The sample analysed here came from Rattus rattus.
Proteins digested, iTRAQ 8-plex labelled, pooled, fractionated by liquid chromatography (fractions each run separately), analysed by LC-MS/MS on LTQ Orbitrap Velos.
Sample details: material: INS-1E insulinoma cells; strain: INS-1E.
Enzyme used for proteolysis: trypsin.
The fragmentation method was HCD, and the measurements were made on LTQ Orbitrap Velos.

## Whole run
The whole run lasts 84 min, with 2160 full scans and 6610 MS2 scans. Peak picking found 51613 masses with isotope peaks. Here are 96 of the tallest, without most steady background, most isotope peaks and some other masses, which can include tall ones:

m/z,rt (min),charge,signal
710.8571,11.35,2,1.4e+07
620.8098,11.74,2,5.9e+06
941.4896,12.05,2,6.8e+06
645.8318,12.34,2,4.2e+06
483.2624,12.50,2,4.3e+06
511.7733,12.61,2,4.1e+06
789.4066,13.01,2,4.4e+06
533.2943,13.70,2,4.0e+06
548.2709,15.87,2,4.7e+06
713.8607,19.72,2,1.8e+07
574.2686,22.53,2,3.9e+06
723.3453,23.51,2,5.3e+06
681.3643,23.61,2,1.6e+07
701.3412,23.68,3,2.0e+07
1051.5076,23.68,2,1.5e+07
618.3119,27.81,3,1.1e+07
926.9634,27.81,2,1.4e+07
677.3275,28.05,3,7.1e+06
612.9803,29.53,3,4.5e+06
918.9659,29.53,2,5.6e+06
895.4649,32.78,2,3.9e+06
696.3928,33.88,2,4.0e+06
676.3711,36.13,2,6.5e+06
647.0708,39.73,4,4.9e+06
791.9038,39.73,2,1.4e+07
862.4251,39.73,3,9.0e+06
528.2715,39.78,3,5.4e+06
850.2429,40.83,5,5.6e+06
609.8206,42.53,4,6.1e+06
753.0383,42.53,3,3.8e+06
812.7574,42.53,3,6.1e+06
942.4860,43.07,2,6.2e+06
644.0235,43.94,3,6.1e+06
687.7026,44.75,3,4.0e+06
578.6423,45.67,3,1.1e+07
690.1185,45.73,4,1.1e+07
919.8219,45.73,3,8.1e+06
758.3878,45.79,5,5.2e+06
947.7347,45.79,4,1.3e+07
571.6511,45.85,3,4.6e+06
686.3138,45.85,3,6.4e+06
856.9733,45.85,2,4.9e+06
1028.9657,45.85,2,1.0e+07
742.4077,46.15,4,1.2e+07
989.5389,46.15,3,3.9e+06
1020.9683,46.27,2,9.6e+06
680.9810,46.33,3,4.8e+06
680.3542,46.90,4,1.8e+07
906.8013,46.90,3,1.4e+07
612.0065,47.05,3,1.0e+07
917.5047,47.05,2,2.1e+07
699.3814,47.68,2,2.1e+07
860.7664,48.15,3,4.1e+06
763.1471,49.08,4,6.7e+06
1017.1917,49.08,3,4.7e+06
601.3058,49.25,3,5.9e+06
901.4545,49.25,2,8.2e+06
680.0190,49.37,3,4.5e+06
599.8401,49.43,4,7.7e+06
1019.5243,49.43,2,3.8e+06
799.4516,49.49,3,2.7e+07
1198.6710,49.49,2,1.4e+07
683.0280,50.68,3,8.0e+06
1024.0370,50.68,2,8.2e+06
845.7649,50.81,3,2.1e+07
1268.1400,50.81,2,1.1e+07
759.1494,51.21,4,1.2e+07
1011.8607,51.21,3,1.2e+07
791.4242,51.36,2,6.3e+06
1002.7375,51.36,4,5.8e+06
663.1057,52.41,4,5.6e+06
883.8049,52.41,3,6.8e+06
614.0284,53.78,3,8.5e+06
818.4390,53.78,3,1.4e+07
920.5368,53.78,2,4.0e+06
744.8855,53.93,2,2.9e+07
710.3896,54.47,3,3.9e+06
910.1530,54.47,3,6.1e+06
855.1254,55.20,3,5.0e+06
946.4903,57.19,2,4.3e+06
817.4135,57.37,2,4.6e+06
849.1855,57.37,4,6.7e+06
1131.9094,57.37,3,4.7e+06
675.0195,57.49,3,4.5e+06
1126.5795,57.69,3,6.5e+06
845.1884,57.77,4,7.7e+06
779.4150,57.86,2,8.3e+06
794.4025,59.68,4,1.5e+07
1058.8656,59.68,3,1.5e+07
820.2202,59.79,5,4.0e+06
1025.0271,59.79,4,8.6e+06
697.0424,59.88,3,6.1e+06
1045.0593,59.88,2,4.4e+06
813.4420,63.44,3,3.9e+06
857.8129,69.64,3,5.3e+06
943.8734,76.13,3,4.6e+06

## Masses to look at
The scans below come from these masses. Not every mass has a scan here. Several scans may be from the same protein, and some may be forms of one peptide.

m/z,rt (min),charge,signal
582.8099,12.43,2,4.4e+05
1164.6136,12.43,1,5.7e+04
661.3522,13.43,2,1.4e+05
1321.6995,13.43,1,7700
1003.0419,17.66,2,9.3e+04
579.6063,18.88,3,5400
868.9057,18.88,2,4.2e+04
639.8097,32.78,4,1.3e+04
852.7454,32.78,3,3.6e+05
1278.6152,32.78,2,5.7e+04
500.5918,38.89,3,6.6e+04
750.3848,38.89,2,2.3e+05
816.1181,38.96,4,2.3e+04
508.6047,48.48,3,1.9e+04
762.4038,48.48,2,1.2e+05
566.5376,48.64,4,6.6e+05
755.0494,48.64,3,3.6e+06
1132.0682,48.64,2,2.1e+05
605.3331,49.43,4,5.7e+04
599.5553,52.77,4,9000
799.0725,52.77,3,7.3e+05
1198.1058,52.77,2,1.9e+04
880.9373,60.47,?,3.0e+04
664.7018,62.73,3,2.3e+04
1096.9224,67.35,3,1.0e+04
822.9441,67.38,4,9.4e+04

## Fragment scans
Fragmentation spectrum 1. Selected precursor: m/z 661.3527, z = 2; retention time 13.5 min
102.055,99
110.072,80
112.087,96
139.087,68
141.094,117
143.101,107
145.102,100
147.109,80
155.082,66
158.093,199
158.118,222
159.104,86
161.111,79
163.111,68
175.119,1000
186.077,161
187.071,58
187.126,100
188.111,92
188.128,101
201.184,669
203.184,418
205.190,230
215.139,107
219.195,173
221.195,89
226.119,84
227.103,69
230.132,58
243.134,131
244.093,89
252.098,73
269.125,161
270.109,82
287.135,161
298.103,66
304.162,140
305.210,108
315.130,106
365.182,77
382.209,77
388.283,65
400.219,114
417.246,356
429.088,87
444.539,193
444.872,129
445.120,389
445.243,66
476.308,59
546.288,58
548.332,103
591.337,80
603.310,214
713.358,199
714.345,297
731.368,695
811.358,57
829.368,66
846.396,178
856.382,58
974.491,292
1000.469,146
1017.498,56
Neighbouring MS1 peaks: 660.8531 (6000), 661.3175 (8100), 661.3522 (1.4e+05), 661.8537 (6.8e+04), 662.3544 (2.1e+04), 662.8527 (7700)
Assignment: [+304.2054]-EERGELER (secure)
From: Utrophin (Utrn, G3V7L1, Rattus norvegicus) (or a close relative)
Peak annotations:
y1 +R 175.119
y2 +E 304.162
y3 +L 417.246
y4 +E 546.288
y5 +G 603.310
y1-NH3 158.093
y2-NH3 287.135
y3-NH3 400.219
E immonium 102.055
R-NH3 immonium 112.087
cleaved tag 305.210

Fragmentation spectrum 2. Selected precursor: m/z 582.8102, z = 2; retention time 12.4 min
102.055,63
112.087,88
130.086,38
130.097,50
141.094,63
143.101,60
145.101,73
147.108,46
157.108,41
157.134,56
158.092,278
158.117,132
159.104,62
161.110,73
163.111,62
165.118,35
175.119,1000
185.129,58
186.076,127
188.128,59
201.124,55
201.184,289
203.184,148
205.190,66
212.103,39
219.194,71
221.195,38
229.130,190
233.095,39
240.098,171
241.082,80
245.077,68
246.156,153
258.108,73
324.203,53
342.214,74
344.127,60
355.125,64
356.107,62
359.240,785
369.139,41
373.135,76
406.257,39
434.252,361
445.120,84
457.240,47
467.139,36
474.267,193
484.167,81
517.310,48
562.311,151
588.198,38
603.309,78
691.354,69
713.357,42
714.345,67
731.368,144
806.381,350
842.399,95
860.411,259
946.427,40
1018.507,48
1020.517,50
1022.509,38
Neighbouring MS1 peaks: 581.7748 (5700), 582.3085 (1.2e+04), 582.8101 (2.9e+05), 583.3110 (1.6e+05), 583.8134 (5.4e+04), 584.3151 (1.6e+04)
Assignment: [+304.2054]-EQEDLAR (secure)
From: ADP-ribosylation factor GTPase-activating protein 3 (Arfgap3, Q4KLN7, Rattus norvegicus)
Peak annotations:
y1 +R 175.119
y2 +A 246.156
y3 +L 359.240
y4 +D 474.267
y5 +E 603.309
y6 +Q 731.368
b1 +[+304.2054]-E 434.252
b2 +Q 562.311
b3 +E 691.354
b4 +D 806.381
y1-H2O 157.108
y1-NH3 158.092
y2-NH3 229.130
y3-NH3 342.214
y4-NH3 457.240
y6-H2O 713.357
y6-NH3 714.345
a1 406.257
int. LA-CO 157.134
int. LA 185.129
int. QE-H2O 240.098
int. ED 245.077
int. QE 258.108
int. QED-H2O 355.125
int. QED 373.135
E immonium 102.055
R-NH3 immonium 112.087

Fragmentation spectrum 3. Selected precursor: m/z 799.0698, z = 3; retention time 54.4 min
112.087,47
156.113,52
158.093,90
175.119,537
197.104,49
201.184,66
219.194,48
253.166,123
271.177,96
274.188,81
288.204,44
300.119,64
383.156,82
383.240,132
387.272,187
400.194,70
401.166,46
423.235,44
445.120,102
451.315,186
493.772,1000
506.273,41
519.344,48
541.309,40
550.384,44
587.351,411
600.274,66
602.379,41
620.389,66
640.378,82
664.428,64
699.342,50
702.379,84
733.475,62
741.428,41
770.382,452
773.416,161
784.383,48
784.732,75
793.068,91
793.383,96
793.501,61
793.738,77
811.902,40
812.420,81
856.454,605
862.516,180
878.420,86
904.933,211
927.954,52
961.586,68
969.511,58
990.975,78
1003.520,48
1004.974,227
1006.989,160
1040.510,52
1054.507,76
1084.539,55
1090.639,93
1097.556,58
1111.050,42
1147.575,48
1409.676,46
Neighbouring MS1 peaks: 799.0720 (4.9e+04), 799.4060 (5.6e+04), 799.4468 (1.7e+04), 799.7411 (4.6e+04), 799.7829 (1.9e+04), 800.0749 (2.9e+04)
Assignment: [+42.0106]-ALRGTVTDFSGFDGRADAEVLR (secure)
From: Annexin A5 (Anxa5, P14668, Rattus norvegicus)
Peak annotations:
y1 +R 175.119
y2 +L 288.204
y3 +V 387.272
y5 +AE 587.351
y6 +D 702.379
y7 +A 773.416
y9^2 +GR 493.772
y14^2 770.382
y16^2 +TD 878.420
y17^2 +V 927.954
y19^2 +GT 1006.989
b3 +[+42.0106]-ALR 383.240
b5 +GT 541.309
b6 +V 640.378
b7 +T 741.428
b8 +D 856.454
b9 +F 1003.520
b11 +SG 1147.575
b13 +FD 1409.676
b15^2 +GR 811.902
b17^2 +AD 904.933
b19^2 +AE 1004.974
b20^2 +V 1054.507
b21^2 +L 1111.050
y1-NH3 158.093
y2-NH3 271.177
y9-NH3 969.511
y10-NH3 1084.539
b4-NH3 423.235
p-H2O^3 793.068
int. DGRA 400.194
R-NH3 immonium 112.087

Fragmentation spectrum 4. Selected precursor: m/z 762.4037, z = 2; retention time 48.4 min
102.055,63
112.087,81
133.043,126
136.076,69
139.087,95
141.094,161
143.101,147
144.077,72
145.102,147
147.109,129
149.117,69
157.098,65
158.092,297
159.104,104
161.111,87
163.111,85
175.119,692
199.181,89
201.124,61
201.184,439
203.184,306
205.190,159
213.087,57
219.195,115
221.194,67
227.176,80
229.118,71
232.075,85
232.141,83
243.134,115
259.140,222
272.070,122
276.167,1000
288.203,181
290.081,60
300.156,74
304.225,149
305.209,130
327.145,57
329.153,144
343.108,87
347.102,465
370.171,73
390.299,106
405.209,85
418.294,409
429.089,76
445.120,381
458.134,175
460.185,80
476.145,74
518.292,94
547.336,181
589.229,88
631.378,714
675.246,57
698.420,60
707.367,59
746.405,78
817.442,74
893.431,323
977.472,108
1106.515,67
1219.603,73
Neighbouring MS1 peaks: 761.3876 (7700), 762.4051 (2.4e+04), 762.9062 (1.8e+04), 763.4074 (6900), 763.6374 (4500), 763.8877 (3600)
Assignment: [+304.2054]-LEC[+57.0215]ADLLETR (secure)
From: Aspartate--tRNA ligase, mitochondrial (Dars2, Q3KRD0, Rattus norvegicus)
Peak annotations:
y1 +R 175.119
y2 +T 276.167
y3 +E 405.209
y4 +L 518.292
y5 +L 631.378
y6 +D 746.405
y7 +A 817.442
y8 +C[+57.0215] 977.472
y9 +E 1106.515
b1 +[+304.2054]-L 418.294
b2 +E 547.336
b3 +C[+57.0215] 707.367
b5 +AD 893.431
y1-NH3 158.092
y2-NH3 259.140
a1 390.299
int. LL-CO 199.181
int. DL-CO 201.124
int. LL 227.176
int. DL 229.118
int. C[+57.0215]A 232.075
int. LE 243.134
int. EC[+57.0215]-H2O 272.070
int. EC[+57.0215] 290.081
int. ADL 300.156
int. C[+57.0215]AD 347.102
int. C[+57.0215]ADL 460.185
int. EC[+57.0215]AD 476.145
E immonium 102.055
R-NH3 immonium 112.087
C(cam) immonium 133.043
cleaved tag 305.209

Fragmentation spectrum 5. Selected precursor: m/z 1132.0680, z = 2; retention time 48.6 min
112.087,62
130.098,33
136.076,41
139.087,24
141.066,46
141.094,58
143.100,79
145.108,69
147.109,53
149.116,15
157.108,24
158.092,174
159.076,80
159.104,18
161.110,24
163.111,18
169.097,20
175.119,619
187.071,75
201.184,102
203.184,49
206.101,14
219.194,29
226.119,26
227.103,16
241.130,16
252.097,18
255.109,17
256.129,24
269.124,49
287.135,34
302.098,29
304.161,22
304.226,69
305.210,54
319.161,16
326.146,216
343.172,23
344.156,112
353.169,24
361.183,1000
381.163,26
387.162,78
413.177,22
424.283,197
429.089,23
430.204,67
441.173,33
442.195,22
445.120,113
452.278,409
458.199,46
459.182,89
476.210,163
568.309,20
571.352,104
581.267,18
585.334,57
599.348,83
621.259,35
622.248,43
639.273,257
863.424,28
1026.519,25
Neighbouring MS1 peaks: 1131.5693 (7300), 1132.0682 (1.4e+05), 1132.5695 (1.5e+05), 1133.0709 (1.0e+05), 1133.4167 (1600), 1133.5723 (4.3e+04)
Assignment: [+304.2054]-FFPASADRTVIDYN[+0.9840]GER (probable)
From: Protein disulfide-isomerase (P4hb, P04785, Rattus norvegicus)
Peak annotations:
y1 +R 175.119
y2 +E 304.161
y3 +G 361.183
y4 +N[+0.9840] 476.210
y5 +Y 639.273
b1 +[+304.2054]-F 452.278
b2 +F 599.348
y1-H2O 157.108
y1-NH3 158.092
y2-NH3 287.135
y3-H2O 343.172
y3-NH3 344.156
y4-H2O 458.199
y4-NH3 459.182
y5-H2O 621.259
y5-NH3 622.248
a1 424.283
a2 571.352
int. AS-H2O 141.066
int. AS 159.076
int. PA 169.097
int. AD 187.071
int. PAS 256.129
int. N[+0.9840]GE 302.098
int. SADR 430.204
int. PASAD 442.195
R-NH3 immonium 112.087
Y immonium 136.076
cleaved tag 305.210

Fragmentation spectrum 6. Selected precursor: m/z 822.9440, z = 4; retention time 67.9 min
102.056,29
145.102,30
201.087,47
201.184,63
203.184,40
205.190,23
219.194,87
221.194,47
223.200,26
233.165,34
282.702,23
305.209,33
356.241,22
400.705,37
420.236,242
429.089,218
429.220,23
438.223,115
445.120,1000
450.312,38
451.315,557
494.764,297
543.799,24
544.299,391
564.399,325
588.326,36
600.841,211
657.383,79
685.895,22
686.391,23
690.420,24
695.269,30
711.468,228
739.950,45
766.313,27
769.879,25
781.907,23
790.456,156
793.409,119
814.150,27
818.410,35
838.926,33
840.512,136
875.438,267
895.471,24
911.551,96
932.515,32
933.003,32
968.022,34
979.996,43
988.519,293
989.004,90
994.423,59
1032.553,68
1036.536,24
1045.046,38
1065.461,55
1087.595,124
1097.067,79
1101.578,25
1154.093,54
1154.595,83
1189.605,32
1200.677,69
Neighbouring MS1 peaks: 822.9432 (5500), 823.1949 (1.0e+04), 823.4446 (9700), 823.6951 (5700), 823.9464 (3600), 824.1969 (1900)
Assignment: [+304.2054]-DPATEGIVLIGEIGGHAEENAAEFLK[+304.2054] (secure)
From: Succinate--CoA ligase [ADP/GDP-forming] subunit alpha, mitochondrial (Suclg1, P13086, Rattus norvegicus)
Peak annotations:
y1 +K[+304.2054] 451.315
y2 +L 564.399
y2^2 282.702
y3 +F 711.468
y3^2 356.241
y4 +E 840.512
y5 +A 911.551
y11^2 781.907
y13^2 +GG 838.926
y14^2 +I 895.471
y17^2 +IGE 1045.046
y18^2 +L 1101.578
b1 +[+304.2054]-D 420.236
b3 +PA 588.326
b5 +TE 818.410
b6 +G 875.438
b7 +I 988.519
b8 +V 1087.595
b9 +L 1200.677
b16^2 932.515
b17^2 +A 968.022
b18^2 +E 1032.553
b19^2 +E 1097.067
b20^2 +N 1154.093
b21^2 +A 1189.605
y16-NH3^2 979.996
y17-NH3^2 1036.536
int. AE 201.087
E immonium 102.056
cleaved tag 305.209
b16^2 isotope 933.003
b20^2 isotope 1154.595

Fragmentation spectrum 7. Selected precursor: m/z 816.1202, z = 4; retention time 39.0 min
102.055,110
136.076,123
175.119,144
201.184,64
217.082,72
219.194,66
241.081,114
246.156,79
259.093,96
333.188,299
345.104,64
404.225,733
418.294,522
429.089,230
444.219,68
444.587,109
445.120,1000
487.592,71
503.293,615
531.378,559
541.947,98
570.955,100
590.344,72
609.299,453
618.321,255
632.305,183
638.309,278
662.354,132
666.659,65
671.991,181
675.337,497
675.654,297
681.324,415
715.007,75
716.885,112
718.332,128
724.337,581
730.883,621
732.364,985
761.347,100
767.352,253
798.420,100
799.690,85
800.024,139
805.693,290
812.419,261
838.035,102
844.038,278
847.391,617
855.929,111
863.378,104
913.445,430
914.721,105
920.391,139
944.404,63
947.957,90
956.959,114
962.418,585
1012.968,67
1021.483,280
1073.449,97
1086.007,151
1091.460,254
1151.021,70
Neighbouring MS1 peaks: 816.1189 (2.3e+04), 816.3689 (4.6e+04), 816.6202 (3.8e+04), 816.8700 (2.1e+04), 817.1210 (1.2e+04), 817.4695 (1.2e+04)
Assignment: [+304.2054]-LLPYSC[+57.0215]REHYSDSEEEDDGGDVASAR (secure)
From: Inner nuclear membrane protein Man1 (Lemd3, A0A8I6GK62, Rattus norvegicus)
Peak annotations:
y1 +R 175.119
y2 +A 246.156
y3 +S 333.188
y4 +A 404.225
y5 +V 503.293
y6 +D 618.321
y7 +G 675.337
y8 +G 732.364
y9 +D 847.391
y10 +D 962.418
y11 +E 1091.460
b1 +[+304.2054]-L 418.294
b2 +L 531.378
b8^2 662.354
b9^2 +H 730.883
b9^3 487.592
b10^2 +Y 812.419
b10^3 541.947
b11^2 +S 855.929
b11^3 570.955
b12^2 +D 913.445
b12^3 609.299
b13^2 +S 956.959
b13^3 638.309
b14^2 +E 1021.483
b14^3 681.324
b15^2 +E 1086.007
b15^3 724.337
b16^3 +E 767.352
b17^3 +D 805.693
b18^3 +D 844.038
b21^3 +GGD 920.391
y10-H2O 944.404
y11-H2O 1073.449
b13-H2O^2 947.957
b14-NH3^2 1012.968
int. SE 217.082
int. EE-H2O 241.081
int. EE 259.093
int. DDGG 345.104
E immonium 102.055
Y immonium 136.076

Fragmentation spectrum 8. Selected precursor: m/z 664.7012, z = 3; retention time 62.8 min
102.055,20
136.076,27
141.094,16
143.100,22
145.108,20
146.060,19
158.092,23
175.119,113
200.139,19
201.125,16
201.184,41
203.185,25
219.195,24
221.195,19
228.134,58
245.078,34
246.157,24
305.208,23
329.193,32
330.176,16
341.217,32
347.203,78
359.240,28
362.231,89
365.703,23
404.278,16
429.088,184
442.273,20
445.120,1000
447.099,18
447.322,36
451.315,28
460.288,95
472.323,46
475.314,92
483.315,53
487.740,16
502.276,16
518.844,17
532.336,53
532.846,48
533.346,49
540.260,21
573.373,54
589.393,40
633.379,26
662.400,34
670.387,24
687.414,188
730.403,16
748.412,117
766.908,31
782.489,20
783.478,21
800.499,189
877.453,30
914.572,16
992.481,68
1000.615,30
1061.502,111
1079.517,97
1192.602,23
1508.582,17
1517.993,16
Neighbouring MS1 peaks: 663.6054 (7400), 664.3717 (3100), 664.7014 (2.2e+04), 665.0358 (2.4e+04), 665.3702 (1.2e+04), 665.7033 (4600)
Assignment: [+304.2054]-GLGTDEDSILNLLTAR (secure)
From: Annexin A5 (Anxa5, P14668, Rattus norvegicus)
Peak annotations:
y1 +R 175.119
y2 +A 246.157
y3 +T 347.203
y4 +L 460.288
y5 +L 573.373
y6 +N 687.414
y7 +L 800.499
y9 +SI 1000.615
b1 +[+304.2054]-G 362.231
b2 +L 475.314
b3 +G 532.336
b4 +T 633.379
b5 +D 748.412
b6 +E 877.453
b7 +D 992.481
b8 +S 1079.517
b9 +I 1192.602
y1-NH3 158.092
y3-H2O 329.193
y3-NH3 330.176
y4-H2O 442.273
y6-NH3 670.387
y7-H2O 782.489
y7-NH3 783.478
b5-H2O 730.403
b8-H2O 1061.502
a2 447.322
int. LN-CO 200.139
int. SI 201.125
int. LN 228.134
int. DE 245.078
int. ILN 341.217
E immonium 102.055
cleaved tag 305.208

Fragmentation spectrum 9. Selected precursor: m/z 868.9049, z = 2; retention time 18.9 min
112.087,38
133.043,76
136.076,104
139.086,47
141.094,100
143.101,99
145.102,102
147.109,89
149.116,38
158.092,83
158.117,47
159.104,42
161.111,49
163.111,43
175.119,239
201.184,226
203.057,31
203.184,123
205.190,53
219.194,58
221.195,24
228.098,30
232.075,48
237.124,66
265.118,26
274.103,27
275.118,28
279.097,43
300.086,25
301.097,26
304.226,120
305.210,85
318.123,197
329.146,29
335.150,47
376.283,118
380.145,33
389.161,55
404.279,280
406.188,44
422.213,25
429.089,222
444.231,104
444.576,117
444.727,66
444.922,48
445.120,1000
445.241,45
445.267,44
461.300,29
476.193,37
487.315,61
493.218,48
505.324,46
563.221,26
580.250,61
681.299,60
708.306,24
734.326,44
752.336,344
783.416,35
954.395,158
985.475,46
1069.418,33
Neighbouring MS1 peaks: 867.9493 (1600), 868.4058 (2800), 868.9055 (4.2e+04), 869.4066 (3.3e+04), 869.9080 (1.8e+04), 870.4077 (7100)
Assignment: [+304.2054]-VTYDSDATSSAC[+57.0215]R (secure)
From: Leptin receptor gene-related protein (Leprot, Q9JLS8, Rattus norvegicus)
Peak annotations:
y1 +R 175.119
y2 +C[+57.0215] 335.150
y3 +A 406.188
y4 +S 493.218
y5 +S 580.250
y6 +T 681.299
y7 +A 752.336
y9 +SD 954.395
y10 +D 1069.418
b1 +[+304.2054]-V 404.279
b2 +T 505.324
b4 +YD 783.416
b6 +SD 985.475
y1-NH3 158.092
y2-NH3 318.123
y3-NH3 389.161
y4-NH3 476.193
y5-NH3 563.221
y7-H2O 734.326
b2-H2O 487.315
a1 376.283
int. SDA 274.103
int. TYD 380.145
R-NH3 immonium 112.087
C(cam) immonium 133.043
Y immonium 136.076
cleaved tag 305.210

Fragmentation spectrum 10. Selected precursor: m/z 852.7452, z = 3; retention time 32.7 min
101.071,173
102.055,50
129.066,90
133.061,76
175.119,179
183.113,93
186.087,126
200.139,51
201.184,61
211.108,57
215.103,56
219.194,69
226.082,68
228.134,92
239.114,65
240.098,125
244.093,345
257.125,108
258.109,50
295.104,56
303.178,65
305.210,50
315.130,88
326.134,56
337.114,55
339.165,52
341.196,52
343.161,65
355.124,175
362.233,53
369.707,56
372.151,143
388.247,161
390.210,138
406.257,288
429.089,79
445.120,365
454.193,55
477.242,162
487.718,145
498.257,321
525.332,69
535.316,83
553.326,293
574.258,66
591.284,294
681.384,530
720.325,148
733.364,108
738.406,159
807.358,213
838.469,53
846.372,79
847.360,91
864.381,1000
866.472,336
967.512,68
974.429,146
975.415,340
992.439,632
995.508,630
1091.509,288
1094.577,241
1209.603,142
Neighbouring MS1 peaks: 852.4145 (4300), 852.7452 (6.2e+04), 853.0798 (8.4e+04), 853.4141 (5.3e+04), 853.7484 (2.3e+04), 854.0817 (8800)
Assignment: [+304.2054]-TFQGQEVDQQVQGSENSSQR (secure)
From: Marker of proliferation Ki-67 (Mki67, D4A0Y6, Rattus norvegicus)
Peak annotations:
y1 +R 175.119
y2 +Q 303.178
y3 +S 390.210
y4 +S 477.242
y5 +N 591.284
y6 +E 720.325
y7 +S 807.358
y8 +G 864.381
y9 +Q 992.439
y10 +V 1091.509
b1 +[+304.2054]-T 406.257
b2 +F 553.326
b3 +Q 681.384
b4 +G 738.406
b5 +Q 866.472
b6 +E 995.508
b7 +V 1094.577
b8 +D 1209.603
y5-NH3 574.258
y8-H2O 846.372
y8-NH3 847.360
y9-H2O 974.429
y9-NH3 975.415
y9-H2O^2 487.718
b2-H2O 535.316
a2 525.332
a5 838.469
a6 967.512
int. QG 186.087
int. QV-CO 200.139
int. VD 215.103
int. QV 228.134
int. QE-H2O 240.098
int. DQ 244.093
int. QQ 257.125
int. QE 258.109
int. GQE 315.130
int. VDQ 343.161
int. DQQ 372.151
Q immonium 101.071
E immonium 102.055
cleaved tag 305.210

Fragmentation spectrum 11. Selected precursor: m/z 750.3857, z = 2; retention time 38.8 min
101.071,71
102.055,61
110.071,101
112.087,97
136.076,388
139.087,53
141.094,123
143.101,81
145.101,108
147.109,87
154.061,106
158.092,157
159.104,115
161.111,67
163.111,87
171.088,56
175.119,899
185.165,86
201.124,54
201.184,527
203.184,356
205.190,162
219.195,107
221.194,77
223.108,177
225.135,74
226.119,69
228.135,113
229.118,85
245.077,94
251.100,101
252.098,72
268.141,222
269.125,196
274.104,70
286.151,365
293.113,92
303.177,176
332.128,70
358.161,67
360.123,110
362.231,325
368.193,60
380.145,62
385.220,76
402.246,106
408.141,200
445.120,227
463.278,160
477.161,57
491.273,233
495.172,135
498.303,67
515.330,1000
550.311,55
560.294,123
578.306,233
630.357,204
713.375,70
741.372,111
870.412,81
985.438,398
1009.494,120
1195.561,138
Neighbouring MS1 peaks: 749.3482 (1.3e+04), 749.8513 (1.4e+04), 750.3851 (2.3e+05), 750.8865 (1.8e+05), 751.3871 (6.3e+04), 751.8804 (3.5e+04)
Assignment: [+304.2054]-GESYEDLVQR (secure)
From: 6-phosphofructo-2-kinase/fructose-2,6-bisphosphatase 1 (Pfkfb1, P07953, Rattus norvegicus) (or a close relative)
Peak annotations:
y1 +R 175.119
y2 +Q 303.177
y3 +V 402.246
y4 +L 515.330
y5 +D 630.357
y8 +SYE 1009.494
b1 +[+304.2054]-G 362.231
b2 +E 491.273
b3 +S 578.306
b4 +Y 741.372
b5 +E 870.412
b6 +D 985.438
y1-NH3 158.092
y2-NH3 286.151
y3-NH3 385.220
y4-NH3 498.303
b3-H2O 560.294
a2 463.278
a3 550.311
a4 713.375
int. DL-CO 201.124
int. SY-CO 223.108
int. VQ 228.135
int. DL 229.118
int. ED 245.077
int. SY 251.100
int. YE 293.113
int. EDL 358.161
int. ESY 380.145
int. YED 408.141
int. SYED 495.172
Q immonium 101.071
E immonium 102.055
R-NH3 immonium 112.087
Y immonium 136.076

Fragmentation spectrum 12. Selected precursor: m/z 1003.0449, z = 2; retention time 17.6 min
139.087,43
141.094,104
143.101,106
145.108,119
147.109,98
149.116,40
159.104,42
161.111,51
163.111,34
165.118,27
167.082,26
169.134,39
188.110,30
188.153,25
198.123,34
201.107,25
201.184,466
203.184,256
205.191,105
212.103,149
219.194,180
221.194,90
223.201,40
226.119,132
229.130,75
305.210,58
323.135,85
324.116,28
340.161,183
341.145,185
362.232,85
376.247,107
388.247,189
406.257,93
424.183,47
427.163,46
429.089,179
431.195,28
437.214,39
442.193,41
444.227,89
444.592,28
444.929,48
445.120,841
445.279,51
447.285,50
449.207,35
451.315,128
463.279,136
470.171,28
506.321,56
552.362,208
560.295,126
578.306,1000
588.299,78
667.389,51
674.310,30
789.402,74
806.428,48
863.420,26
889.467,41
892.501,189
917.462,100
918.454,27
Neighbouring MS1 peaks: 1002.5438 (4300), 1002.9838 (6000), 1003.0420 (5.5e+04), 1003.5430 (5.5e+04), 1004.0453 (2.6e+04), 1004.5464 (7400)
Assignment: [+304.2054]-TGDPNQPVPQDTK[+304.2054] (secure)
From: Neuroligin-1 (Nlgn1, Q62765, Rattus norvegicus) (or a close relative)
Peak annotations:
y1 +K[+304.2054] 451.315
y2 +T 552.362
y3 +D 667.389
y5 +PQ 892.501
b1 +[+304.2054]-T 406.257
b2 +G 463.279
b3 +D 578.306
b5 +PN 789.402
b6 +Q 917.462
b3-H2O 560.295
a6 889.467
int. PNQ 340.161
int. PQD 341.145
int. PNQP 437.214
int. PQDT 442.193
cleaved tag 305.210
b6 isotope 918.454

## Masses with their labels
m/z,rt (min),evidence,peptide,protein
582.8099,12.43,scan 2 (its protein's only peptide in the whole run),[+304.2054]-EQEDLAR,Arfgap3 (rests on one peptide)
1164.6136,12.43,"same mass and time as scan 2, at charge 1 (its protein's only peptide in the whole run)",[+304.2054]-EQEDLAR,Arfgap3 (rests on one peptide)
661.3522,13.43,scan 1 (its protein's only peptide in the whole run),[+304.2054]-EERGELER,Utrn (or a close relative) (rests on one peptide)
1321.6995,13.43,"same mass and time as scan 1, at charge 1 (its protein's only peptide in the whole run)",[+304.2054]-EERGELER,Utrn (or a close relative) (rests on one peptide)
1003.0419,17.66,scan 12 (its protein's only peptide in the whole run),[+304.2054]-TGDPNQPVPQDTK[+304.2054],Nlgn1 (or a close relative) (rests on one peptide)
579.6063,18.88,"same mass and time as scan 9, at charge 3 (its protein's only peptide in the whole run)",[+304.2054]-VTYDSDATSSAC[+57.0215]R,Leprot (rests on one peptide)
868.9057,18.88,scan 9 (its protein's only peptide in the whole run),[+304.2054]-VTYDSDATSSAC[+57.0215]R,Leprot (rests on one peptide)
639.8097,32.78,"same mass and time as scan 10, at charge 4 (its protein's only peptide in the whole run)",[+304.2054]-TFQGQEVDQQVQGSENSSQR,Mki67 (rests on one peptide)
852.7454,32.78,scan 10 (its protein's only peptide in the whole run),[+304.2054]-TFQGQEVDQQVQGSENSSQR,Mki67 (rests on one peptide)
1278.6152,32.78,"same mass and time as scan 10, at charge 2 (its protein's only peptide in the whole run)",[+304.2054]-TFQGQEVDQQVQGSENSSQR,Mki67 (rests on one peptide)
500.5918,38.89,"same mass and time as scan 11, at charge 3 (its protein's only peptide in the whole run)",[+304.2054]-GESYEDLVQR,Pfkfb1 (or a close relative) (rests on one peptide)
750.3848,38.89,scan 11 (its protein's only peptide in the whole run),[+304.2054]-GESYEDLVQR,Pfkfb1 (or a close relative) (rests on one peptide)
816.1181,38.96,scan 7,[+304.2054]-LLPYSC[+57.0215]REHYSDSEEEDDGGDVASAR,Lemd3
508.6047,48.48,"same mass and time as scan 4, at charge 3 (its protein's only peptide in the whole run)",[+304.2054]-LEC[+57.0215]ADLLETR,Dars2 (rests on one peptide)
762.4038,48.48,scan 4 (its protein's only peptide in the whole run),[+304.2054]-LEC[+57.0215]ADLLETR,Dars2 (rests on one peptide)
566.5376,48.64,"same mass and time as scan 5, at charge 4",[+304.2054]-FFPASADRTVIDYN[+0.9840]GER,P4hb
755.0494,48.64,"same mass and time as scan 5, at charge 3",[+304.2054]-FFPASADRTVIDYN[+0.9840]GER,P4hb
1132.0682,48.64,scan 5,[+304.2054]-FFPASADRTVIDYN[+0.9840]GER,P4hb
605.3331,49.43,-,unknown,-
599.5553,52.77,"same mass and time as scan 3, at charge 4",[+42.0106]-ALRGTVTDFSGFDGRADAEVLR,Anxa5
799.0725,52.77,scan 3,[+42.0106]-ALRGTVTDFSGFDGRADAEVLR,Anxa5
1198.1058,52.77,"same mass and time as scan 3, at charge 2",[+42.0106]-ALRGTVTDFSGFDGRADAEVLR,Anxa5
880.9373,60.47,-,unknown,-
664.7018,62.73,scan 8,[+304.2054]-GLGTDEDSILNLLTAR,Anxa5
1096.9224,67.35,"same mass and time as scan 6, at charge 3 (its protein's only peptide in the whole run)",[+304.2054]-DPATEGIVLIGEIGGHAEENAAEFLK[+304.2054],Suclg1 (rests on one peptide)
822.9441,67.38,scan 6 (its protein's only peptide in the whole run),[+304.2054]-DPATEGIVLIGEIGGHAEENAAEFLK[+304.2054],Suclg1 (rests on one peptide)

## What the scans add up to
- Scans 3 and 8: 2 peptides of Annexin A5 (Anxa5, P14668, Rattus norvegicus). These scans cover residues 2-23 and 28-43 of its 319 residues.